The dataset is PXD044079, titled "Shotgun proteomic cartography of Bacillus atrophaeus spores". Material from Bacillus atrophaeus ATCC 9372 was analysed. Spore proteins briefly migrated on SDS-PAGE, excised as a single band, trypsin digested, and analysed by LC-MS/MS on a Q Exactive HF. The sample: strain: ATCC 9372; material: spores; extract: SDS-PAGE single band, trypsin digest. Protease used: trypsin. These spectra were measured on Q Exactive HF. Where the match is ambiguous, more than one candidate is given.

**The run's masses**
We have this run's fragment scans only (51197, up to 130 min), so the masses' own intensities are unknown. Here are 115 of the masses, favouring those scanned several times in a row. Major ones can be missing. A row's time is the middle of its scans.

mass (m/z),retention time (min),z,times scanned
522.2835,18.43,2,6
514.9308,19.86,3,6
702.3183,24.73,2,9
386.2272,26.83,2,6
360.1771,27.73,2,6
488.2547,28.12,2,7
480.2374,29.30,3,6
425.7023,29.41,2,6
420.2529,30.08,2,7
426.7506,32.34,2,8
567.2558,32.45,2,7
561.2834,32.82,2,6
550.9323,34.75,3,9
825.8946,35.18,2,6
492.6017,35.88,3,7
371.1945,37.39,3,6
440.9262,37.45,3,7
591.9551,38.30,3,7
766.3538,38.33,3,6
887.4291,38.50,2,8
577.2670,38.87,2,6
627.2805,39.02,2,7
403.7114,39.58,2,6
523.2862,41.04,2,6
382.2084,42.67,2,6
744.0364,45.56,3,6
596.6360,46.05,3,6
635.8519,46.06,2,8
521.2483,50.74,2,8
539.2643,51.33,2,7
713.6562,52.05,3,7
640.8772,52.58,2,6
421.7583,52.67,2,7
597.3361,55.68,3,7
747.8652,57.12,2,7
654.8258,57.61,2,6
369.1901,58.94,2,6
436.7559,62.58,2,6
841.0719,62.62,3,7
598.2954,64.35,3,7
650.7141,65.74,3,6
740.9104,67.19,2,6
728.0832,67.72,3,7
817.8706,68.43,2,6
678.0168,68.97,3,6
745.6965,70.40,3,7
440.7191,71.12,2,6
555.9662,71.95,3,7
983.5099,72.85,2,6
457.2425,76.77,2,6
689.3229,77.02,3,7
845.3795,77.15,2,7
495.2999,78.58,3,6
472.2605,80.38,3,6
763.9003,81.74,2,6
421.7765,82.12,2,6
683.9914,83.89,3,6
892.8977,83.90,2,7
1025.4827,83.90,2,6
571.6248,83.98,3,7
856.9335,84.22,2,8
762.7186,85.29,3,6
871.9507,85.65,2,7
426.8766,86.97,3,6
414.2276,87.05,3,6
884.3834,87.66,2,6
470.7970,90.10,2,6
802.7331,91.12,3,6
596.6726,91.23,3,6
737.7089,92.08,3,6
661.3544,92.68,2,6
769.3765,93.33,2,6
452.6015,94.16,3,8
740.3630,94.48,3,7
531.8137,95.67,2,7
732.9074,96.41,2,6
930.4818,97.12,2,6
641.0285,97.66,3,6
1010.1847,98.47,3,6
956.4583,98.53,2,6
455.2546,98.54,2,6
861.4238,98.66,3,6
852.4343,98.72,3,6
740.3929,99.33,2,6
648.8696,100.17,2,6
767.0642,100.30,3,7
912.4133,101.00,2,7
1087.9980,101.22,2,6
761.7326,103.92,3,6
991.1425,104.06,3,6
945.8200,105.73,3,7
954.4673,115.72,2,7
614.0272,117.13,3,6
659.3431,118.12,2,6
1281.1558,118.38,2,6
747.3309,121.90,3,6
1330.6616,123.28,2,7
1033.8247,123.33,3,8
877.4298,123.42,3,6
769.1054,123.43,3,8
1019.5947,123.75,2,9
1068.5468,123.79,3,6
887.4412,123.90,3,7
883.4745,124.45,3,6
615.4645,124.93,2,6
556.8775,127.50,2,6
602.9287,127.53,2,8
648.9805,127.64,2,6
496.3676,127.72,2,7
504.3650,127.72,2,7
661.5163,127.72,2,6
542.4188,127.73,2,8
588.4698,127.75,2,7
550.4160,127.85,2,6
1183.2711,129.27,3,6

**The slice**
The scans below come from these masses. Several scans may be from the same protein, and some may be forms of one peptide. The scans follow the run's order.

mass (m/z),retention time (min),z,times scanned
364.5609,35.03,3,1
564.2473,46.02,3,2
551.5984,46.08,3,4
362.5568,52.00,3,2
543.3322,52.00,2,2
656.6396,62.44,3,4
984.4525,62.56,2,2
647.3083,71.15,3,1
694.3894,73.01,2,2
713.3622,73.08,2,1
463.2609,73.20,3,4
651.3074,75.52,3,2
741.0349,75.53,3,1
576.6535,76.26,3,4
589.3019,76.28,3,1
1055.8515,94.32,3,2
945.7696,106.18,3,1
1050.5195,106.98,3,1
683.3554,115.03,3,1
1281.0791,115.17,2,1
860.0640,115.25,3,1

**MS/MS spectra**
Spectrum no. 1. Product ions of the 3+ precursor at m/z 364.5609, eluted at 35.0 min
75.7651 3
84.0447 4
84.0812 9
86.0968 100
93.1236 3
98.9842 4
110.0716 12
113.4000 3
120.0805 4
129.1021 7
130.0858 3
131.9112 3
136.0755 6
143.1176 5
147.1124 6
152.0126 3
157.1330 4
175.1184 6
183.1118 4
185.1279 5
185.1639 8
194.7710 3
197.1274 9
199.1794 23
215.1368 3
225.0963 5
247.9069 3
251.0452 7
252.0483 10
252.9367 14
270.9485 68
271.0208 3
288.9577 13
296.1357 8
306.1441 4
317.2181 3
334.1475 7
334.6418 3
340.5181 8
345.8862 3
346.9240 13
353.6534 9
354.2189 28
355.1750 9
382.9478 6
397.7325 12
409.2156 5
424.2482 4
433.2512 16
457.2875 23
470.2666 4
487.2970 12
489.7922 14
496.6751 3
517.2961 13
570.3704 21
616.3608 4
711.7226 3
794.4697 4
Assigned peaks: y1 +K at 147.1124, y4 +GRP at 457.2875, y5 +L at 570.3704, y6²⁺ +H at 354.2189, y7 +S at 794.4697, y7²⁺ at 397.7325, y8²⁺ +A at 433.2512, y9²⁺ +L at 489.7922, y1-H2O at 129.1021, y1-NH3 at 130.0858, y8-H2O²⁺ at 424.2482, a2 at 199.1794, LA-CO internal at 157.1330, LA internal at 185.1279, SH internal at 225.0963, ASH internal at 296.1357, LASH internal at 409.2156, immonium K-NH3 at 84.0812, immonium L/I at 86.0968, immonium H at 110.0716
Candidates, best first:
- LLASHLGRPK (almost certain)
Source protein: Phosphoglycerate kinase (pgk, A0ABM5M189)

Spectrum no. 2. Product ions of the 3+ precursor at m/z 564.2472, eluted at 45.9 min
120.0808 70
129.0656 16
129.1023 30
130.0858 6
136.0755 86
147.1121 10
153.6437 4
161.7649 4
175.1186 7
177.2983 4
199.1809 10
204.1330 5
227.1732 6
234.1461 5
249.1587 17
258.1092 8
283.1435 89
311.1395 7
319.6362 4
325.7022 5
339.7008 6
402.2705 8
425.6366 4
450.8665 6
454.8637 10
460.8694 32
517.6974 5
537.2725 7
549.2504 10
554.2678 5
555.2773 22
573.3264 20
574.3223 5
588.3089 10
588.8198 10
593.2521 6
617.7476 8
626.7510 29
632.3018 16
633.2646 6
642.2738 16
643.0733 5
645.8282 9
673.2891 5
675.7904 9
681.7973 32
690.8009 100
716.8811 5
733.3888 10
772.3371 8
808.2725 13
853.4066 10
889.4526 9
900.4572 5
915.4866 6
Assigned peaks: y1 +K at 147.1121, y2 +S at 234.1461, y5 +PEL at 573.3264, y9²⁺ at 549.2504, y11²⁺ +GE at 642.2738, y12²⁺ +P at 690.8009, y12³⁺ at 460.8694, y13²⁺ +Y at 772.3371, b2 +FY at 311.1395, y1-H2O at 129.1023, y1-NH3 at 130.0858, y11-H2O²⁺ at 633.2646, y12-H2O²⁺ at 681.7973, a2 at 283.1435, immonium F at 120.0808, immonium Y at 136.0755
Candidates, best first:
- FYPGEEKNDPELSK with a calcium ion in place of two protons (+37.947 Da); the site is not settled (highly likely)
Source protein: Phosphoglycerate kinase (pgk, A0ABM5M189)

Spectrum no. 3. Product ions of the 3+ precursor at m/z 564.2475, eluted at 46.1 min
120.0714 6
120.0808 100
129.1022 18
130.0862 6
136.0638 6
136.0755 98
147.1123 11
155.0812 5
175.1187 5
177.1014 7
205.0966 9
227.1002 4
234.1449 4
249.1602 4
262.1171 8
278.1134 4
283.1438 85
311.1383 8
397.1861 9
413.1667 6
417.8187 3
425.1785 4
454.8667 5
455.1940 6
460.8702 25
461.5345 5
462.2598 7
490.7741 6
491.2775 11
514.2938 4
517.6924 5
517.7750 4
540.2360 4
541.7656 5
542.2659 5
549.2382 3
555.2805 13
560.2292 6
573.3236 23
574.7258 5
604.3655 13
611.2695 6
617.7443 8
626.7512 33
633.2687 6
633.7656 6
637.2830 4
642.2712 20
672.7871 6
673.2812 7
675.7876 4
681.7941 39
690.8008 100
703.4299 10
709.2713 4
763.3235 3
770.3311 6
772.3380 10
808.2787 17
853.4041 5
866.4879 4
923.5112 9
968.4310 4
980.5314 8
Same precursor as scan 2 and at about the same time. A modification may sit on another residue here, which would move the fragments between the two sites. The peaks in common include that scan's y1, y2, y5, y9²⁺, y11²⁺, y12²⁺, y12³⁺ and y13²⁺.
Assigned peaks: y1 +K at 147.1123, y2 +S at 234.1449, y5 +PEL at 573.3236, y8 +KND(ca) at 968.4310, y9²⁺ +E at 549.2382, y11²⁺ +GE at 642.2712, y12²⁺ +P at 690.8008, y12³⁺ at 460.8702, y13²⁺ +Y at 772.3380, b2 +FY at 311.1383, y1-H2O at 129.1022, y1-NH3 at 130.0862, y6-NH3 at 709.2713, y9-H2O²⁺ at 540.2360, y11-H2O²⁺ at 633.2687, y11-NH3²⁺ at 633.7656, y12-H2O²⁺ at 681.7941, y13-H2O²⁺ at 763.3235, a2 at 283.1438, PG internal at 155.0812, PE internal at 227.1002, PGEE internal at 413.1667, immonium F at 120.0808, immonium Y at 136.0755
Candidates, best first:
- FYPGEEKNDPELSK and a calcium ion in place of two protons (+37.947 Da), position not fixed by the fragments (highly likely)
Source protein: Phosphoglycerate kinase (pgk, A0ABM5M189)

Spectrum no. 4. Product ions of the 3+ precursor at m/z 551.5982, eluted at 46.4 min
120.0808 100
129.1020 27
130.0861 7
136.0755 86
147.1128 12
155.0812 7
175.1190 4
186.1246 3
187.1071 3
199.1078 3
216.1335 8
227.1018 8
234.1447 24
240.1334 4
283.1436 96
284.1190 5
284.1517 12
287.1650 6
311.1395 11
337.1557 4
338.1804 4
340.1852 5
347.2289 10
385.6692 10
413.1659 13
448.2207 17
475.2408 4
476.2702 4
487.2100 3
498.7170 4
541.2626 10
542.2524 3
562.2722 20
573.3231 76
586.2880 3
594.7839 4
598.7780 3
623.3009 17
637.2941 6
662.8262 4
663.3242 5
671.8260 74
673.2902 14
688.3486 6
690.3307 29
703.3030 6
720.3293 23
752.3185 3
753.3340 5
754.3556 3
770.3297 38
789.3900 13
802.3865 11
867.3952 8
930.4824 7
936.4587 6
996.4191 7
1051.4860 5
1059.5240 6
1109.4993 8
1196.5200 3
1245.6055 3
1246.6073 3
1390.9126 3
Against scan 2, this peptide measures about 37.95 Da lighter. Recurring here: scan 2's b2, y1, y2 and y5. Shifted by that mass, divided by the ion's charge: scan 2's y11²⁺ to 623.3009, y12²⁺ to 671.8260, y12³⁺ to 448.2207.
Assigned peaks: y1 +K at 147.1128, y2 +S at 234.1447, y3 +L at 347.2289, y4 +E at 476.2702, y5 +P at 573.3231, y5²⁺ at 287.1650, y6 +D at 688.3486, y7 +N at 802.3865, y8 +K at 930.4824, y9 +E at 1059.5240, y10²⁺ +E at 594.7839, y11 +G at 1245.6055, y11²⁺ at 623.3009, y12²⁺ +P at 671.8260, y12³⁺ at 448.2207, b2 +FY at 311.1395, y1-H2O at 129.1020, y1-NH3 at 130.0861, y2-H2O at 216.1335, y12-H2O²⁺ at 662.8262, a2 at 283.1436, PG internal at 155.0812, PE-CO internal at 199.1078, PE internal at 227.1018, PEL internal at 340.1852, PGEE internal at 413.1659, EKND internal at 487.2100, PGEEK internal at 541.2626, immonium F at 120.0808, immonium Y at 136.0755, y12-H2O²⁺ 13C at 663.3242, y11 13C at 1246.6073
Candidates, best first:
- FYPGEEKNDPELSK (almost certain)
Source protein: Phosphoglycerate kinase (pgk, A0ABM5M189)

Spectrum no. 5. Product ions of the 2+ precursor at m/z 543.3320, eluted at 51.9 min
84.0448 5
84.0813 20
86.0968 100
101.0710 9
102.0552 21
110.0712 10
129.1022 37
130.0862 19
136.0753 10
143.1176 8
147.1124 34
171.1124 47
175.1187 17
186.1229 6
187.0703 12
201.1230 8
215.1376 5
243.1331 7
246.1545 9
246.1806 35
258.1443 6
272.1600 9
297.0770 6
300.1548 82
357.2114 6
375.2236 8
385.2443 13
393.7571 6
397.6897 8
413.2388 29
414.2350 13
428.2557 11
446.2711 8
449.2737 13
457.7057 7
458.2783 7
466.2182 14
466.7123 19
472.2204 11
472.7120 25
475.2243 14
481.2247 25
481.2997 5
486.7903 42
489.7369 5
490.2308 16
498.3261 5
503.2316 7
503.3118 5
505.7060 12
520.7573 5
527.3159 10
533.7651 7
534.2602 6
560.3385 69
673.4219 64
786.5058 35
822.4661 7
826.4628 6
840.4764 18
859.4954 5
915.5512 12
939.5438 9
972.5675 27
Assigned peaks: y1 +K at 147.1124, y2 +V at 246.1806, y3 +E at 375.2236, y5 +GK at 560.3385, y6 +L at 673.4219, y7 +L at 786.5058, y7²⁺ at 393.7571, y8 +E at 915.5512, y8²⁺ at 458.2783, y9 +G at 972.5675, y9²⁺ at 486.7903, b2 +LG at 171.1124, b3 +E at 300.1548, b4 +L at 413.2388, b8 at 840.4764, b9 +V at 939.5438, y1-H2O at 129.1022, y1-NH3 at 130.0862, y3-H2O at 357.2114, y7-NH3²⁺ at 385.2443, y8-H2O²⁺ at 449.2737, b8-H2O at 822.4661, a2 at 143.1176, a3 at 272.1600, GK internal at 186.1229, GE internal at 187.0703, EL-CO internal at 215.1376, EL internal at 243.1331, KE internal at 258.1443, GKEV internal at 414.2350, immonium E-H2O at 84.0448, immonium K-NH3 at 84.0813, immonium L/I at 86.0968, immonium E at 102.0552
Candidates, best first:
- LGELLGKEVK (almost certain)
Source protein: Phosphoglycerate kinase (pgk, A0ABM5M189)

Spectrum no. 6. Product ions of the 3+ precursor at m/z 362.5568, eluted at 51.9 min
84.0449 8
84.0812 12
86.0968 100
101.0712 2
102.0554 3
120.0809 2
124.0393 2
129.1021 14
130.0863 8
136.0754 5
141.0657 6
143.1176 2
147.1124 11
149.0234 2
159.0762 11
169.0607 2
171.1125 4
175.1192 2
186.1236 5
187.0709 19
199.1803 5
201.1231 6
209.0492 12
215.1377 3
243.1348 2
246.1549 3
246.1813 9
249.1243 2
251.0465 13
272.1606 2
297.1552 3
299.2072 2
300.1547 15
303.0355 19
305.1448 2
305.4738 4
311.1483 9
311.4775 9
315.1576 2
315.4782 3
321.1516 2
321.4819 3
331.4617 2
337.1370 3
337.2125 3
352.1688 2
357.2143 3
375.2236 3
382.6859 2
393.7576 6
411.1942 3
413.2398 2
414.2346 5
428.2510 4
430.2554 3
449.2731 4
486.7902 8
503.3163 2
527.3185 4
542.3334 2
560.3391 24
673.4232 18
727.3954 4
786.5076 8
The same neutral mass as scan 5, in a different charge state and at about the same time. Recurring here: that scan's y1, y2, y3, y5, y6, y7, y7²⁺ and y9²⁺.
Assigned peaks: y1 +K at 147.1124, y2 +V at 246.1813, y3 +E at 375.2236, y4 +K at 503.3163, y5 +G at 560.3391, y6 +L at 673.4232, y6²⁺ at 337.2125, y7 +L at 786.5076, y7²⁺ at 393.7576, y9²⁺ +GE at 486.7902, b2 +LG at 171.1125, b3 +E at 300.1547, b4 +L at 413.2398, y1-H2O at 129.1021, y1-NH3 at 130.0863, y3-H2O at 357.2143, y5-H2O at 542.3334, y8-H2O²⁺ at 449.2731, a2 at 143.1176, a3 at 272.1606, GE-CO internal at 159.0762, GE-H2O internal at 169.0607, GK internal at 186.1236, GE internal at 187.0709, EL-CO internal at 215.1377, EL internal at 243.1348, LGK internal at 299.2072, GKEV internal at 414.2346, LGKE internal at 428.2510, immonium E-H2O at 84.0449, immonium K-NH3 at 84.0812, immonium L/I at 86.0968, immonium E at 102.0554
Candidates, best first:
- LGELLGKEVK (almost certain)
Source protein: Phosphoglycerate kinase (pgk, A0ABM5M189)

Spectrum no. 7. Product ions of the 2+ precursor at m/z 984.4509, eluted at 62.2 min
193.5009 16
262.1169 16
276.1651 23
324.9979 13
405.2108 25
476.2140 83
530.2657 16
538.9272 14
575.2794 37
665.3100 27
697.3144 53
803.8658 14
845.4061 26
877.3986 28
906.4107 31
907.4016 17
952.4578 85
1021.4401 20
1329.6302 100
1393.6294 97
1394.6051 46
Assigned peaks: y2 +TR at 276.1651, y3 +E at 405.2108, y8 at 906.4107, y9 +D at 1021.4401, y12 +PM(ox)K at 1393.6294, y12²⁺ at 697.3144, y14²⁺ +NV at 803.8658, y15²⁺ +F at 877.3986, b4 at 476.2140, b5 +V at 575.2794, y15-CH4SO²⁺ at 845.4061, b12-H2O at 1329.6302, b12-H2O²⁺ at 665.3100, FN internal at 262.1169
Candidates, best first:
- VDFNVPM(ox)KDGEVTDETR (almost certain)
Source protein: Phosphoglycerate kinase (pgk, A0ABM5M189)

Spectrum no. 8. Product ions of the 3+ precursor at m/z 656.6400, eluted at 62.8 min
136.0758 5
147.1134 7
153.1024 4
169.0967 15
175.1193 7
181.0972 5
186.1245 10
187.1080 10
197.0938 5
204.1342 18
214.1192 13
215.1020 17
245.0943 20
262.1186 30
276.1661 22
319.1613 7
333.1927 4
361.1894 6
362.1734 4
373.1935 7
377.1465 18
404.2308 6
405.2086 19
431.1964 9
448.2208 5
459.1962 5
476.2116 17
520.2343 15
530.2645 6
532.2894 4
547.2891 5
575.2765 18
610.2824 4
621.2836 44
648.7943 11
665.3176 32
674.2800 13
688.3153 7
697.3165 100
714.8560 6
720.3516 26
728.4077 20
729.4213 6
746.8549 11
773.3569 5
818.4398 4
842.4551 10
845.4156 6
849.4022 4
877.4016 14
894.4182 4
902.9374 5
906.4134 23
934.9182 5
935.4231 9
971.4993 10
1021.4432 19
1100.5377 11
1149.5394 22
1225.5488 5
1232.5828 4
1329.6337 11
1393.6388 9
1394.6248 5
Same neutral mass as scan 7, at another charge. Recurring here: scan 7's b5, y2, y3, y8, y9, y12, y12²⁺ and y15²⁺.
Assigned peaks: y1 +R at 175.1193, y2 +T at 276.1661, y3 +E at 405.2086, y4 +D at 520.2343, y5 +T at 621.2836, y6 +V at 720.3516, y7 +E at 849.4022, y8 +G at 906.4134, y9 +D at 1021.4432, y10 +K at 1149.5394, y11²⁺ +M(ox) at 648.7943, y12 +P at 1393.6388, y12²⁺ at 697.3165, y13²⁺ +V at 746.8549, y15²⁺ +FN at 877.4016, y16²⁺ +D at 934.9182, b2 +VD at 215.1020, b3 +F at 362.1734, b4 +N at 476.2116, b5 +V at 575.2765, y11-CH4SO at 1232.5828, y12-H2O²⁺ at 688.3153, y13-CH4SO²⁺ at 714.8560, b2-H2O at 197.0938, b12-H2O at 1329.6337, b12-H2O²⁺ at 665.3176, b14-H2O²⁺ at 773.3569, a2 at 187.1080, a4 at 448.2208, a5 at 547.2891, PM(ox) internal at 245.0943, FN internal at 262.1186, FNV internal at 361.1894, DFN internal at 377.1465, PM(ox)KDGE internal at 674.2800, y16²⁺ 13C at 935.4231
Candidates, best first:
- VDFNVPM(ox)KDGEVTDETR (almost certain)
Source protein: Phosphoglycerate kinase (pgk, A0ABM5M189)
Another precursor seems to contribute: VNEENPVQAWK, charge 2, m/z 657.33; its peaks: y1 at 147.1134, b2 at 214.1192, y2 at 333.1927, y3 at 404.2308, y4 at 532.2894, y6 at 728.4077, y7 at 842.4551, y8 at 971.4993, y9 at 1100.5377

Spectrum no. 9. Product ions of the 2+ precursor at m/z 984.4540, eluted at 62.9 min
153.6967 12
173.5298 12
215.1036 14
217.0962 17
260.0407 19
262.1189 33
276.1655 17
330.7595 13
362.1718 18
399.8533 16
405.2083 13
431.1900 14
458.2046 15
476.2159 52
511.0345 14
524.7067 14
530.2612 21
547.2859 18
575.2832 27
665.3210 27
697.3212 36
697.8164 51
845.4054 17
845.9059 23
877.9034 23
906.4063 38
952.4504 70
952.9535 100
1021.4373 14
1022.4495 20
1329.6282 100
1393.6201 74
Same neutral mass as scan 8, at another charge and at about the same time. Recurring here: that scan's b4, b5, y2, y3, y8, y9, y12 and y12²⁺.
Assigned peaks: y2 +TR at 276.1655, y3 +E at 405.2083, y8 at 906.4063, y9 +D at 1021.4373, y12 +PM(ox)K at 1393.6201, y12²⁺ at 697.3212, b2 +VD at 215.1036, b3 +F at 362.1718, b4 +N at 476.2159, b5 +V at 575.2832, b4-H2O at 458.2046, b12-H2O at 1329.6282, b12-H2O²⁺ at 665.3210, a5 at 547.2859, p-CH4SO²⁺ at 952.4504, FN internal at 262.1189, y12²⁺ 13C at 697.8164, p-CH4SO²⁺ 13C at 952.9535
Candidates, best first:
- VDFNVPM(ox)KDGEVTDETR (almost certain)
Source protein: Phosphoglycerate kinase (pgk, A0ABM5M189)

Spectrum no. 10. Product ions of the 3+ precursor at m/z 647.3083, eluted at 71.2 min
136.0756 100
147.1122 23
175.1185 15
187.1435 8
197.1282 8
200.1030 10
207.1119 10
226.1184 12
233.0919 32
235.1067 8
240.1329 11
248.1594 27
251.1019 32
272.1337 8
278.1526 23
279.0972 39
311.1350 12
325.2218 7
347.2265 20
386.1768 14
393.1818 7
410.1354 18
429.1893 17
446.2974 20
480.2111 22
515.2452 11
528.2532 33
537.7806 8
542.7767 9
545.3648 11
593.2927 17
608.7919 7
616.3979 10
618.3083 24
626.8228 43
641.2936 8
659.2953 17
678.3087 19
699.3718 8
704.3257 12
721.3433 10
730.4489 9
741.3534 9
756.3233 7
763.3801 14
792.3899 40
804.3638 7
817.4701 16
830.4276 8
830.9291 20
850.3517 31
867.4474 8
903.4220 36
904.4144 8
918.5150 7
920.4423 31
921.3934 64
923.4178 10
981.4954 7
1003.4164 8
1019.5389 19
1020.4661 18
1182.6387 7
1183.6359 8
Assigned peaks: y1 +K at 147.1122, y2 +M at 278.1526, y3 +D at 393.1818, y4 +S at 480.2111, y5 +I at 593.2927, y6 +Q at 721.3433, y7 +A at 792.3899, y8 +Q at 920.4423, b5 at 515.2452, b6 +Y at 678.3087, b8 +GD at 850.3517, b9 +A at 921.3934, b10 +V at 1020.4661, y6-NH3 at 704.3257, y8-NH3 at 903.4220, y15-H2O²⁺ at 804.3638, p-H2O³⁺ at 641.2936, QA internal at 200.1030, AY-CO internal at 207.1119, AY internal at 235.1067, immonium Y at 136.0756
Candidates, best first:
- KADEAYGDAVQAQISDMK (almost certain)
Source protein: Phosphoglycerate kinase (pgk, A0ABM5M189)
Another precursor seems to contribute: YDFSDKYTTSNAVVVTK, charge 3, m/z 646.65; its peaks: y2 at 248.1594, b2 at 279.0972, y3 at 347.2265, y4 at 446.2974, y5 at 545.3648, y6 at 616.3979, y7 at 730.4489, b6 at 756.3233, y8 at 817.4701, y11 at 1182.6387

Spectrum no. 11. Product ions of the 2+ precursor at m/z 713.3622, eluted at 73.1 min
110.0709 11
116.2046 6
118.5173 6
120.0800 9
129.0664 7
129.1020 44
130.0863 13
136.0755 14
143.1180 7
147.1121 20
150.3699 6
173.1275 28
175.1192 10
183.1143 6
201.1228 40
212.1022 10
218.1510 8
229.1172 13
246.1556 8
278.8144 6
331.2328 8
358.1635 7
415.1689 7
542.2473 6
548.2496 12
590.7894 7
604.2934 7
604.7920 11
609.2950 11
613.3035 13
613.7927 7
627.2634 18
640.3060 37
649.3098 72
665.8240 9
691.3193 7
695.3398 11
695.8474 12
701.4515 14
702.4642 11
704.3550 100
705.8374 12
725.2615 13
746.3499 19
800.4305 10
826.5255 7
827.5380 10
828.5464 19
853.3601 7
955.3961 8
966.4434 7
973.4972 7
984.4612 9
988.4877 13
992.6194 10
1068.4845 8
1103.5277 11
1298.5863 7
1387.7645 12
Assigned peaks: y1 +K at 147.1121, y2 +A at 218.1510, y3 +L at 331.2328, y6 +KIE at 701.4515, y10²⁺ at 613.3035, b2 +SL at 201.1228, b6 at 725.2615, b7 +K at 853.3601, b8 +I at 966.4434, b9²⁺ +E at 548.2496, b10²⁺ +L at 604.7920, b11²⁺ +A at 640.3060, y1-H2O at 129.1020, y1-NH3 at 130.0863, y10-H2O²⁺ at 604.2934, b2-H2O at 183.1143, a2 at 173.1275, p-H2O²⁺ at 704.3550
Candidates, best first:
- SLLEEDKIELAK plus a calcium ion in place of two protons (+37.947 Da), site not determined (highly likely)
Source protein: Phosphoglycerate kinase (pgk, A0ABM5M189)

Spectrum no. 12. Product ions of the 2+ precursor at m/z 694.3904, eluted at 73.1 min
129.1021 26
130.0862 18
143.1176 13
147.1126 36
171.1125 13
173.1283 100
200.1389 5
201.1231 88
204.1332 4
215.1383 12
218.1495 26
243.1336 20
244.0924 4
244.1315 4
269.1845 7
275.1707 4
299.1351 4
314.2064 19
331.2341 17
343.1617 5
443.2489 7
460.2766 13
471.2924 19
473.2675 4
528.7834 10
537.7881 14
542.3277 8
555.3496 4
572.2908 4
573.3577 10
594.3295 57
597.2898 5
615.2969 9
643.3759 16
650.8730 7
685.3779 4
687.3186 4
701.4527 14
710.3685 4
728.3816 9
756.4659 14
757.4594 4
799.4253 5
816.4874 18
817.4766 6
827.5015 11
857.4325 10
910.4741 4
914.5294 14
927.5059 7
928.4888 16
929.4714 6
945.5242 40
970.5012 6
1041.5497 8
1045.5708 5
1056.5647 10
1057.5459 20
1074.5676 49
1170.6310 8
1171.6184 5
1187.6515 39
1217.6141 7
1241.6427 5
Against scan 11, the neutral mass is about 37.94 Da lighter. Recurring here: scan 11's b2, y1, y2, y3 and y6. Moved by the same mass, divided by the ion's charge: scan 11's b6 to 687.3186, b8 to 928.4888, y10²⁺ to 594.3295.
Assigned peaks: y1 +K at 147.1126, y2 +A at 218.1495, y3 +L at 331.2341, y4 +E at 460.2766, y5 +I at 573.3577, y6 +K at 701.4527, y7 +D at 816.4874, y8 +E at 945.5242, y8²⁺ at 473.2675, y9 +E at 1074.5676, y9²⁺ at 537.7881, y10 +L at 1187.6515, y10²⁺ at 594.3295, y11²⁺ +L at 650.8730, b2 +SL at 201.1231, b3 +L at 314.2064, b4 +E at 443.2489, b5 +E at 572.2908, b6 +D at 687.3186, b8 +KI at 928.4888, b9 +E at 1057.5459, b10 +L at 1170.6310, y1-H2O at 129.1021, y1-NH3 at 130.0862, y2-H2O at 200.1389, y5-H2O at 555.3496, y8-H2O at 927.5059, y9-H2O at 1056.5647, y9-H2O²⁺ at 528.7834, b8-H2O at 910.4741, a2 at 173.1283, p-H2O²⁺ at 685.3779, LE-CO internal at 215.1383, LE internal at 243.1336
Candidates, best first:
- SLLEEDKIELAK (almost certain)
Source protein: Phosphoglycerate kinase (pgk, A0ABM5M189)
Another precursor seems to contribute: VAGDMSAITAPVAGK, charge 2, m/z 694.37; its peaks: b2 at 171.1125, y2 at 204.1332, y3 at 275.1707, b4 at 343.1617, y5 at 471.2924, y6 at 542.3277, y7 at 643.3759, y8 at 756.4659, y9 at 827.5015, y10 at 914.5294, y11 at 1045.5708, y13 at 1217.6141

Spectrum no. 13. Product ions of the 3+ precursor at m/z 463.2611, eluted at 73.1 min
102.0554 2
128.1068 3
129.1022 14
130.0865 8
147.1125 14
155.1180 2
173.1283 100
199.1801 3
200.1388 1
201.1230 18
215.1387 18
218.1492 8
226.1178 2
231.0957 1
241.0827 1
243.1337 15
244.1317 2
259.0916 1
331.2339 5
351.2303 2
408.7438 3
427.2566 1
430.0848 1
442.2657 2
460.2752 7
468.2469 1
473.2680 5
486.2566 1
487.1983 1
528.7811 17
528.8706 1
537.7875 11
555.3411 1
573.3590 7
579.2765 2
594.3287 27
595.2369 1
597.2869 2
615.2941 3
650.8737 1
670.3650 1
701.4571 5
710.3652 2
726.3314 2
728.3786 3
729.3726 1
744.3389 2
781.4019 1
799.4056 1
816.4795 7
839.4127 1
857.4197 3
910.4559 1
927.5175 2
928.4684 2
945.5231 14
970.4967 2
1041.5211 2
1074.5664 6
Same neutral mass as scan 12, in a different charge state and at about the same time. Shared peaks include that scan's y6, y7, y8, y8²⁺, y9, y9²⁺, y10²⁺ and y11²⁺.
Assigned peaks: y1 +K at 147.1125, y2 +A at 218.1492, y3 +L at 331.2339, y4 +E at 460.2752, y5 +I at 573.3590, y6 +K at 701.4571, y6²⁺ at 351.2303, y7 +D at 816.4795, y7²⁺ at 408.7438, y8 +E at 945.5231, y8²⁺ at 473.2680, y9 +E at 1074.5664, y9²⁺ at 537.7875, y10²⁺ +L at 594.3287, y11²⁺ +L at 650.8737, b2 +SL at 201.1230, y1-H2O at 129.1022, y1-NH3 at 130.0865, y2-H2O at 200.1388, y4-H2O at 442.2657, y8-H2O at 927.5175, y9-H2O²⁺ at 528.7811, a2 at 173.1283, LE-CO internal at 215.1387, EE-CO internal at 231.0957, EE-H2O internal at 241.0827, LE internal at 243.1337, EE internal at 259.0916, IELA internal at 427.2566, EDKI internal at 486.2566, immonium E at 102.0554
Candidates, best first:
- SLLEEDKIELAK (almost certain)
Source protein: Phosphoglycerate kinase (pgk, A0ABM5M189)

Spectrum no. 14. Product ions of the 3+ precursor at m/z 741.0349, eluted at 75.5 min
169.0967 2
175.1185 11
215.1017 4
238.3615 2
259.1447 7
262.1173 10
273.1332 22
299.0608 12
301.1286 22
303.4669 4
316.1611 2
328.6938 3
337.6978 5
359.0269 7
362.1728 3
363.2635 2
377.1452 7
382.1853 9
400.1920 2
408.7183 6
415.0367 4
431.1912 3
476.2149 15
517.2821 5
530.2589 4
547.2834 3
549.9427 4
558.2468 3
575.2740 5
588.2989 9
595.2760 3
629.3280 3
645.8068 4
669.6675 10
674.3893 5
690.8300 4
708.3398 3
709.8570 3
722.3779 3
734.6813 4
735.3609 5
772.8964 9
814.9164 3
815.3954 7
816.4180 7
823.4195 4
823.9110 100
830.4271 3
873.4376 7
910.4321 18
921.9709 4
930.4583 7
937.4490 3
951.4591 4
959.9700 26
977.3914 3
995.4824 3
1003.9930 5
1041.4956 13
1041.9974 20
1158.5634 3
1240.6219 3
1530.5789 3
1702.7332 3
Compared with scan 8, the neutral mass is about 253.18 Da heavier. Recurring here: scan 8's b2, b3, b4, b5 and y1. Shifted by that mass, divided by the ion's charge: that scan's y12²⁺ to 823.9110 (y14²⁺ here), y13²⁺ to 873.4376 (y15²⁺ here), y15²⁺ to 1003.9930 (y17²⁺ here).
Assigned peaks: y1 +R at 175.1185, y5 at 674.3893, y5²⁺ at 337.6978, y10²⁺ at 588.2989, y11²⁺ +D at 645.8068, y12²⁺ +K at 709.8570, y14²⁺ +PM at 823.9110, y15²⁺ +V at 873.4376, y16²⁺ +N at 930.4583, y17²⁺ +F at 1003.9930, y17³⁺ at 669.6675, b2 +VD at 215.1017, b3 +F at 362.1728, b4 +N at 476.2149, b5 +V at 575.2740, y5-H2O²⁺ at 328.6938, y10-NH3 at 1158.5634, y14-H2O²⁺ at 814.9164, y14-NH3²⁺ at 815.3954, y17-NH3²⁺ at 995.4824, b5-NH3 at 558.2468, b13-NH3²⁺ at 708.3398, a5 at 547.2834, p-NH3³⁺ at 735.3609, FN internal at 262.1173, DFN internal at 377.1452
Candidates, best first:
- VDFNVPMKDGEVTDETRIR (almost certain)
Source protein: Phosphoglycerate kinase (pgk, A0ABM5M189)

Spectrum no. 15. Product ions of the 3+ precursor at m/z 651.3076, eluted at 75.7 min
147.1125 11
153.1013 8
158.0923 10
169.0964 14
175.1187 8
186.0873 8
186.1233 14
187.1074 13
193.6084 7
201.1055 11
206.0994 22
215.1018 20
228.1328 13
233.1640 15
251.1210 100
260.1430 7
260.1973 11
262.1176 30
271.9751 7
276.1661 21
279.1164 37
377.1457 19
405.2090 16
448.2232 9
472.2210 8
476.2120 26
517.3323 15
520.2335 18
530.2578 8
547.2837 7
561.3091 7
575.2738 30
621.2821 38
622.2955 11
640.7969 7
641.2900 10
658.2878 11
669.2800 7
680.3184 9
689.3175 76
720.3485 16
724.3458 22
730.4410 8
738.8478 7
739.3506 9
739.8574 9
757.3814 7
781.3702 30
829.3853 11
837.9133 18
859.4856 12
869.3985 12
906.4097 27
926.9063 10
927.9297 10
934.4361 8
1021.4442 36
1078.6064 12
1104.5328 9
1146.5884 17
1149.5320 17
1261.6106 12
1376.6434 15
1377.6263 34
Compared with scan 7, this peptide measures about 15.99 Da lighter. Recurring here: that scan's b4, b5, y2, y3, y8 and y9. Moved by the same mass, divided by the ion's charge: that scan's y12 to 1377.6263, y12²⁺ to 689.3175, y15²⁺ to 869.3985.
Assigned peaks: y1 +R at 175.1187, y2 +T at 276.1661, y3 +E at 405.2090, y4 +D at 520.2335, y5 +T at 621.2821, y6 +V at 720.3485, y8 +GE at 906.4097, y9 +D at 1021.4442, y10 +K at 1149.5320, y11²⁺ +M at 640.7969, y12 +P at 1377.6263, y12²⁺ at 689.3175, y13²⁺ +V at 738.8478, y15²⁺ +FN at 869.3985, y16²⁺ +D at 926.9063, b2 +VD at 215.1018, b4 +FN at 476.2120, b5 +V at 575.2738, y1-NH3 at 158.0923, y12-H2O²⁺ at 680.3184, a2 at 187.1074, a5 at 547.2837, MK internal at 260.1430, FN internal at 262.1176, DFN internal at 377.1457, PMKD internal at 472.2210, PMKDGE internal at 658.2878, y13²⁺ 13C at 739.3506, y13²⁺ 13C2 at 739.8574
Candidates, best first:
- VDFNVPMKDGEVTDETR (almost certain)
Source protein: Phosphoglycerate kinase (pgk, A0ABM5M189)

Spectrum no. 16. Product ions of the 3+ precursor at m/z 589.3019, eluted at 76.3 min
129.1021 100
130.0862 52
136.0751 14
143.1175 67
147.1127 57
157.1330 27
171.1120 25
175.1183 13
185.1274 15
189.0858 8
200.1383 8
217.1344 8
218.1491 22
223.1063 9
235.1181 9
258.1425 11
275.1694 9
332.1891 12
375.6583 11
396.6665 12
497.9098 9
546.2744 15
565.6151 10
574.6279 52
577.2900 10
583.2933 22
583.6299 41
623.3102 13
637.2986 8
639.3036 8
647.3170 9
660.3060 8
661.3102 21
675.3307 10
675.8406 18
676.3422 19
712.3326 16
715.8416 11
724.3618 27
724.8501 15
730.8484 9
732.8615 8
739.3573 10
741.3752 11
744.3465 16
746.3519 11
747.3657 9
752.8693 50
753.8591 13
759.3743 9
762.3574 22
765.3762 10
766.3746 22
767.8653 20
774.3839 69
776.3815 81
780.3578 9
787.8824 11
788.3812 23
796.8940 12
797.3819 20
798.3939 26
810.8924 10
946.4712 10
Assigned peaks: y1 +K at 147.1127, y2 +A at 218.1491, y3 +G at 275.1694, y4 +G at 332.1891, y15²⁺ at 798.3939, y16³⁺ +V at 565.6151, b2 +AV at 171.1120, b3 +S at 258.1425, b7²⁺ at 396.6665, b12²⁺ at 661.3102, b14²⁺ +IG at 746.3519, y1-H2O at 129.1021, y1-NH3 at 130.0862, y2-H2O at 200.1383, a2 at 143.1175, p-H2O³⁺ at 583.2933, p-NH3³⁺ at 583.6299
Candidates, best first:
- AVSNPERPFTAIIGGAK with a calcium ion in place of two protons (+37.947 Da); the site is not settled (highly likely)
Source protein: Phosphoglycerate kinase (pgk, A0ABM5M189)

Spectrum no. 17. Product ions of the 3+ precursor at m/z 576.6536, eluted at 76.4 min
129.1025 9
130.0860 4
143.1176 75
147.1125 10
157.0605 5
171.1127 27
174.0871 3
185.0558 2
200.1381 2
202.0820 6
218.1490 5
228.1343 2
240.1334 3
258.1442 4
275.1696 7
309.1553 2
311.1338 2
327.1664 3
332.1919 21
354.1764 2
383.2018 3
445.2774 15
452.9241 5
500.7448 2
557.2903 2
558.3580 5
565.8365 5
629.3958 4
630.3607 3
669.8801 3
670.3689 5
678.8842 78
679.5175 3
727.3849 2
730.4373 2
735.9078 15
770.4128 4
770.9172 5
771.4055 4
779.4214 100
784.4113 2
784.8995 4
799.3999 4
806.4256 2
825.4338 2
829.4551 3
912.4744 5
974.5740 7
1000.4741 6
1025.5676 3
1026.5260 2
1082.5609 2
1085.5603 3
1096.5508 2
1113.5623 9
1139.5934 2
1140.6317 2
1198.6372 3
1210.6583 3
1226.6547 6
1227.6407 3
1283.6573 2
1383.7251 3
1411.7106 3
Relative to scan 16, the neutral mass is about 37.94 Da lighter. Shared peaks include scan 16's b2, b3, y1, y2, y3 and y4. Moved by the same mass, divided by the ion's charge: that scan's b14²⁺ to 727.3849, y15²⁺ to 779.4214.
Assigned peaks: y1 +K at 147.1125, y2 +A at 218.1490, y3 +G at 275.1696, y4 +G at 332.1919, y5 +I at 445.2774, y6 +I at 558.3580, y7 +A at 629.3958, y8 +T at 730.4373, y10 +PF at 974.5740, y11²⁺ +R at 565.8365, y12²⁺ +E at 630.3607, y13²⁺ +P at 678.8842, y14²⁺ +N at 735.9078, y15²⁺ +S at 779.4214, b2 +AV at 171.1127, b3 +S at 258.1442, b12 at 1283.6573, b14²⁺ +IG at 727.3849, y1-H2O at 129.1025, y1-NH3 at 130.0860, y2-H2O at 200.1381, y13-H2O²⁺ at 669.8801, y13-NH3²⁺ at 670.3689, y15-H2O²⁺ at 770.4128, y15-NH3²⁺ at 770.9172, b3-H2O at 240.1334, b4-H2O at 354.1764, a2 at 143.1176, SN-CO internal at 174.0871, SN internal at 202.0820, IGG internal at 228.1343, PER internal at 383.2018
Candidates, best first:
- AVSNPERPFTAIIGGAK (almost certain)
Source protein: Phosphoglycerate kinase (pgk, A0ABM5M189)

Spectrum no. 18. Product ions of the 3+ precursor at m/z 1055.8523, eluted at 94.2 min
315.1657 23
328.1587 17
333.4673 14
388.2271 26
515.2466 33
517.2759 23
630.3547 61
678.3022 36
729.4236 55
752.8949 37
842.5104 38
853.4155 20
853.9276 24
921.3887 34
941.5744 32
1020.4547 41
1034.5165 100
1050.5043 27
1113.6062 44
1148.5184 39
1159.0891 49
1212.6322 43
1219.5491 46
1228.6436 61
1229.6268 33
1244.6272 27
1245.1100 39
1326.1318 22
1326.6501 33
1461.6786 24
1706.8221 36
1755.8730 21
Against scan 10, this peptide measures about 1225.63 Da heavier. Recurring here: that scan's b5, b6, b9 and b10.
Assigned peaks: y3 +NVR at 388.2271, y4 +E at 517.2759, y5 +L at 630.3547, y6 +V at 729.4236, y7 +L at 842.5104, y8 +V at 941.5744, y10 +GD at 1113.6062, y11 +D at 1228.6436, y15²⁺ at 853.4155, y23²⁺ at 1244.6272, y24²⁺ +Y at 1326.1318, b3 +KAD at 315.1657, b5 +EA at 515.2466, b6 +Y at 678.3022, b9 +GDA at 921.3887, b10 +V at 1020.4547, b11 +Q at 1148.5184, b12 +A at 1219.5491, p-CH4SO³⁺ at 1034.5165, QAQ internal at 328.1587
Candidates, best first:
- KADEAYGDAVQAQISDM(ox)KDGDVLVLENVR (almost certain)
Source protein: Phosphoglycerate kinase (pgk, A0ABM5M189)

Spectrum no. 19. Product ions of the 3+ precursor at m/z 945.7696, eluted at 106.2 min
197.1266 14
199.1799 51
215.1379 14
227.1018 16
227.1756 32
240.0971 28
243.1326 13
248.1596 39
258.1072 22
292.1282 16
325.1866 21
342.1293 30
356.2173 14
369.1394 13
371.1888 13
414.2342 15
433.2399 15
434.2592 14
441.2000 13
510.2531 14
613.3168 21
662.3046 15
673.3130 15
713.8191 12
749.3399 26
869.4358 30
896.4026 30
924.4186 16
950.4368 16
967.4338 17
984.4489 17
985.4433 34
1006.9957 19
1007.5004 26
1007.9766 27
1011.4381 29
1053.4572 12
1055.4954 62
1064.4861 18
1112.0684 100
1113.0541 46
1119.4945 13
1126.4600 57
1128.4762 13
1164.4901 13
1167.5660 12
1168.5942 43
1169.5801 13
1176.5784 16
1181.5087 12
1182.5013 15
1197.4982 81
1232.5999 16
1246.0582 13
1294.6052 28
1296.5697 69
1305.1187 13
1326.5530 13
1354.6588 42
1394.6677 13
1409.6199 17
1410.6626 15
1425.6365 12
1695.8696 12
Assigned peaks: y2 +TK at 248.1596, y4 +AN at 433.2399, y6 +ND at 662.3046, y7 +S at 749.3399, y8 +F at 896.4026, y9 +D at 1011.4381, y10 +D at 1126.4600, y11 +A at 1197.4982, y12 +V at 1296.5697, b4 at 414.2342, b8 at 985.4433, b11 +PED at 1326.5530, b12 +V at 1425.6365, b8-H2O at 967.4338, b9-H2O at 1064.4861, PED internal at 342.1293, PEDV internal at 441.2000
Candidates, best first:
- EKGVNFYM(ox)PEDVLVADDFSNDANTK via the M+1 peak (almost certain)
Source protein: Phosphoglycerate kinase (pgk, A0ABM5M189)

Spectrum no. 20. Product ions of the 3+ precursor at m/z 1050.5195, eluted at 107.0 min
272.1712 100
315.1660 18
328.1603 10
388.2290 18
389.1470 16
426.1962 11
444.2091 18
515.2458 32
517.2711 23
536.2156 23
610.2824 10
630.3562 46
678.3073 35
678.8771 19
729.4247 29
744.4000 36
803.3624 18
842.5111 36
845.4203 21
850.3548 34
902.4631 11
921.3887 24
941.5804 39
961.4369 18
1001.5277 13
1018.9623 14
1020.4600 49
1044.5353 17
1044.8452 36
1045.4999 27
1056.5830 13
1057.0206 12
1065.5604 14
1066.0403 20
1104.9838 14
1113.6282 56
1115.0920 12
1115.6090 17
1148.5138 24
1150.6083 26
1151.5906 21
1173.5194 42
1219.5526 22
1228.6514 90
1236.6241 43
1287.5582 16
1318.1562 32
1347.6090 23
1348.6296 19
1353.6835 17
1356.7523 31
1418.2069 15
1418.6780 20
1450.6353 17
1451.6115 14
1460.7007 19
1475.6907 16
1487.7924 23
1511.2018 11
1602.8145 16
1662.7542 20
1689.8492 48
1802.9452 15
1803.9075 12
Compared with scan 18, this peptide measures about 16.00 Da lighter. The peaks in common include scan 18's y3, y4, y5, y6, y7, y8, y10 and y11. Moved by the same mass, divided by the ion's charge: that scan's y15²⁺ to 845.4203, y23²⁺ to 1236.6241, y24²⁺ to 1318.1562.
Assigned peaks: y3 +NVR at 388.2290, y4 +E at 517.2711, y5 +L at 630.3562, y6 +V at 729.4247, y7 +L at 842.5111, y8 +V at 941.5804, y10 +GD at 1113.6282, y11 +D at 1228.6514, y12 +K at 1356.7523, y12²⁺ at 678.8771, y13 +M at 1487.7924, y13²⁺ at 744.4000, y14 +D at 1602.8145, y15 +S at 1689.8492, y15²⁺ at 845.4203, y16 +I at 1802.9452, y18²⁺ +AQ at 1001.5277, y19²⁺ +Q at 1065.5604, y20²⁺ +V at 1115.0920, y21²⁺ +A at 1150.6083, y23²⁺ +GD at 1236.6241, y24²⁺ +Y at 1318.1562, y25²⁺ +A at 1353.6835, y26²⁺ +E at 1418.2069, y27²⁺ +D at 1475.6907, y28²⁺ +A at 1511.2018, b3 +KAD at 315.1660, b4 +E at 444.2091, b5 +A at 515.2458, b6 +Y at 678.3073, b8 +GD at 850.3548, b9 +A at 921.3887, b10 +V at 1020.4600, b11 +Q at 1148.5138, b12 +A at 1219.5526, b12²⁺ at 610.2824, b13 +Q at 1347.6090, b14 +I at 1460.7007, b16 +SD at 1662.7542, b18²⁺ +MK at 961.4369, b19²⁺ +D at 1018.9623, b21²⁺ +GD at 1104.9838, y19-NH3²⁺ at 1057.0206, b4-H2O at 426.1962, p-NH3³⁺ at 1044.8452, QAQ internal at 328.1603
Candidates, best first:
- KADEAYGDAVQAQISDMKDGDVLVLENVR (almost certain)
Source protein: Phosphoglycerate kinase (pgk, A0ABM5M189)
Another precursor seems to contribute: FIC(cam)DIYNPDGTPFDGDPR, charge 2, m/z 1049.96; its peaks: y2 at 272.1712, b4 at 536.2156, y7 at 803.3624, y11 at 1173.5194, y12 at 1287.5582

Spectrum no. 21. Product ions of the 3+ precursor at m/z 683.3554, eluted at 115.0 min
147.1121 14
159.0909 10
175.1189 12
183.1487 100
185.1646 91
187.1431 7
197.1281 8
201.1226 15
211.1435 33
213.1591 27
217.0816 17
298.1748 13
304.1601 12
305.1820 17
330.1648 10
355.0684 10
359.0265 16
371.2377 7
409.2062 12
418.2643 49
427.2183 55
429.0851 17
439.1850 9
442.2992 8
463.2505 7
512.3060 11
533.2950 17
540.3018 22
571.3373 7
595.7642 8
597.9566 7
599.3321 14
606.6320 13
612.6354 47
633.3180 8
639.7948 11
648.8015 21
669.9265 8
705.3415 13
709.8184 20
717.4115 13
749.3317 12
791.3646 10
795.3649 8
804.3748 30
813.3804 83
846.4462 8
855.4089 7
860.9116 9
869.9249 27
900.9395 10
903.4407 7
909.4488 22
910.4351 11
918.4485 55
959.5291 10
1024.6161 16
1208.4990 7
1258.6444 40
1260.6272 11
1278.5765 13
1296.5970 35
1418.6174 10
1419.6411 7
Assigned peaks: y1 +K at 147.1121, y3 +GT at 305.1820, y4 +I at 418.2643, y5 +D at 533.2950, y7 +AI at 717.4115, y8 +E at 846.4462, y9 +L at 959.5291, y12 +PSD(ca) at 1296.5970, y12²⁺ at 648.8015, y13²⁺ +I at 705.3415, y15²⁺ +SE at 813.3804, y16²⁺ +I at 869.9249, y17²⁺ +P at 918.4485, y17³⁺ at 612.6354, b2 +IV at 213.1591, y4-NH3²⁺ at 201.1226, y12-H2O at 1278.5765, y12-H2O²⁺ at 639.7948, y15-H2O²⁺ at 804.3748, y16-H2O²⁺ at 860.9116, y17-H2O²⁺ at 909.4488, a2 at 185.1646, PI-CO internal at 183.1487, VP internal at 197.1281, PI internal at 211.1435, SE internal at 217.0816, PIS internal at 298.1748, ISE internal at 330.1648, PISE internal at 427.2183, PISEI internal at 540.3018
Candidates, best first:
- IVPISEIPSDLEAIDIGTK + a calcium ion in place of two protons (+37.947 Da) (site open) (highly likely)
Source protein: Phosphoglycerate kinase (pgk, A0ABM5M189)

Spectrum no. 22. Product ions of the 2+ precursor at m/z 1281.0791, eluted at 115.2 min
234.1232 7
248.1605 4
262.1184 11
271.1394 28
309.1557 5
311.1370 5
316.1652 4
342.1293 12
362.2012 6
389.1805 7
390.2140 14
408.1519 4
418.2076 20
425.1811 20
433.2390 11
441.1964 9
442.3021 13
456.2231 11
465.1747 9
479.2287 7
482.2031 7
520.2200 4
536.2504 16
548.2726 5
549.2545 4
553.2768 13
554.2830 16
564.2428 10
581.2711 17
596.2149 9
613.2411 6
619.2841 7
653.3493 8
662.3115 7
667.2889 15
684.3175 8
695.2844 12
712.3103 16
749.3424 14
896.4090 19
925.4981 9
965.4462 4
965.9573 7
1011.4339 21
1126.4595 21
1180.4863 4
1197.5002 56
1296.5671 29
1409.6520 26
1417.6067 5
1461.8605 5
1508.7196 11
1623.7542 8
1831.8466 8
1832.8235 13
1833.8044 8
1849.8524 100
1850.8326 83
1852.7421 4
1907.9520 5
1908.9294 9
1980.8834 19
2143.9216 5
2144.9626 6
Assigned peaks: y2 +TK at 248.1605, y3 +N at 362.2012, y4 +A at 433.2390, y5 +D at 548.2726, y6 +N at 662.3115, y7 +S at 749.3424, y8 +F at 896.4090, y9 +D at 1011.4339, y10 +D at 1126.4595, y11 +A at 1197.5002, y12 +V at 1296.5671, y13 +L at 1409.6520, y14 +V at 1508.7196, y15 +D at 1623.7542, y17 +PE at 1849.8524, y18 +M at 1980.8834, b3 +GVN at 271.1394, b4 +F at 418.2076, b5 +Y at 581.2711, b6 +M at 712.3103, y17-H2O at 1831.8466, y17-NH3 at 1832.8235, b5-NH3 at 564.2428, b6-NH3 at 695.2844, a4 at 390.2140, a5 at 553.2768, a6 at 684.3175, NF-CO internal at 234.1232, NF internal at 262.1184, FY internal at 311.1370, PED internal at 342.1293, NFY internal at 425.1811, PEDV internal at 441.1964, PEDVL internal at 554.2830, PEDVLV internal at 653.3493
Candidates, best first:
- GVNFYMPEDVLVADDFSNDANTK (almost certain)
Source protein: Phosphoglycerate kinase (pgk, A0ABM5M189)

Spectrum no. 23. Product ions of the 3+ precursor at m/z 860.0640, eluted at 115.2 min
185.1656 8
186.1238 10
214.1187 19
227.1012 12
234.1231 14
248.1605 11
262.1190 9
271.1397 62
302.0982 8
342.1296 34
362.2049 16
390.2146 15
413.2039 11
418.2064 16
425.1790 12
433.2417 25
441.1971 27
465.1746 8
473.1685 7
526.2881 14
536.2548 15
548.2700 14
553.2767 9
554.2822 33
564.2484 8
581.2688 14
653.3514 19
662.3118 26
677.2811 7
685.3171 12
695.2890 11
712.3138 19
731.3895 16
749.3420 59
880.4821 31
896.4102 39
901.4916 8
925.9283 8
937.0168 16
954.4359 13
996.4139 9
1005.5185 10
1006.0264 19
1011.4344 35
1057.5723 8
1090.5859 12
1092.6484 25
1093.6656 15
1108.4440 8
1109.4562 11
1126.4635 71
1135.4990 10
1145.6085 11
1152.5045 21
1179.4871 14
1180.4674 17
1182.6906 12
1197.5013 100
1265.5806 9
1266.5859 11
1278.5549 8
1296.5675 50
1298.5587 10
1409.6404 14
Assigned peaks: y2 +TK at 248.1605, y3 +N at 362.2049, y4 +A at 433.2417, y5 +D at 548.2700, y6 +N at 662.3118, y7 +S at 749.3420, y8 +F at 896.4102, y9 +D at 1011.4344, y10 +D at 1126.4635, y11 +A at 1197.5013, y12 +V at 1296.5675, y13 +L at 1409.6404, b3 +GVN at 271.1397, b4 +F at 418.2064, b5 +Y at 581.2688, b6 +M at 712.3138, y10-H2O at 1108.4440, y10-NH3 at 1109.4562, y11-H2O at 1179.4871, y11-NH3 at 1180.4674, y12-H2O at 1278.5549, b5-NH3 at 564.2484, b6-NH3 at 695.2890, a4 at 390.2146, a5 at 553.2767, VN-CO internal at 186.1238, VN internal at 214.1187, NF-CO internal at 234.1231, NF internal at 262.1190, ADD internal at 302.0982, NFY internal at 425.1790, a5 13C at 554.2822
Candidates, best first:
- GVNFYMP(ox)EDVLVADDFSNDANTK via the M+1 peak (about even)
- GVNFYM(ox)PEDVLVADDFSNDANTK via the M+1 peak (about even)
The site of the modification is ambiguous.
Source protein: Phosphoglycerate kinase (pgk, A0ABM5M189)

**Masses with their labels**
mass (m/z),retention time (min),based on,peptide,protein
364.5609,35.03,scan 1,LLASHLGRPK,pgk
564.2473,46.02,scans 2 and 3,"FYPGEEKNDPELSK and a calcium ion in place of two protons (+37.947 Da), position not fixed by the fragments",pgk
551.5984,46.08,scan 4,FYPGEEKNDPELSK,pgk
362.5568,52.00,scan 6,LGELLGKEVK,pgk
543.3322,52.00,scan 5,LGELLGKEVK,pgk
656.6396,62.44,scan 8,VDFNVPM(ox)KDGEVTDETR,pgk
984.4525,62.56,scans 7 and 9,VDFNVPM(ox)KDGEVTDETR,pgk
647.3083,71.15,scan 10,KADEAYGDAVQAQISDMK,pgk
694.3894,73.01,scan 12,SLLEEDKIELAK,pgk
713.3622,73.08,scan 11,"SLLEEDKIELAK and a calcium ion in place of two protons (+37.947 Da), position not fixed by the fragments",pgk
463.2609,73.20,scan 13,SLLEEDKIELAK,pgk
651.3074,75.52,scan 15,VDFNVPMKDGEVTDETR,pgk
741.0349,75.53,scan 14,VDFNVPMKDGEVTDETRIR,pgk
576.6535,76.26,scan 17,AVSNPERPFTAIIGGAK,pgk
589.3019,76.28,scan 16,AVSNPERPFTAIIGGAK with a calcium ion in place of two protons (+37.947 Da) (unlocalised),pgk
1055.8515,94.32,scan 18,KADEAYGDAVQAQISDM(ox)KDGDVLVLENVR,pgk
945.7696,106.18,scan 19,EKGVNFYM(ox)PEDVLVADDFSNDANTK via the M+1 peak,pgk
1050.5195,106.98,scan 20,KADEAYGDAVQAQISDMKDGDVLVLENVR,pgk
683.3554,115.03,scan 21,IVPISEIPSDLEAIDIGTK + a calcium ion in place of two protons (+37.947 Da) (site open),pgk
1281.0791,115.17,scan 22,GVNFYMPEDVLVADDFSNDANTK,pgk
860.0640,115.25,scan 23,GVNFYMP(ox)EDVLVADDFSNDANTK via the M+1 peak (site uncertain),pgk

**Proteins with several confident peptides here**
- Scans 1, 2, 3, 4, 5, 6, 7, 8, 9, 10, 11, 12, 13, 14, 15, 16, 17, 18, 19, 20, 21, 22 and 23: 12 peptides of Phosphoglycerate kinase (pgk, A0ABM5M189). These scans cover residues 20-38, 55-64, 80-132, 181-197, 236-247 and 255-298 of its 394 residues.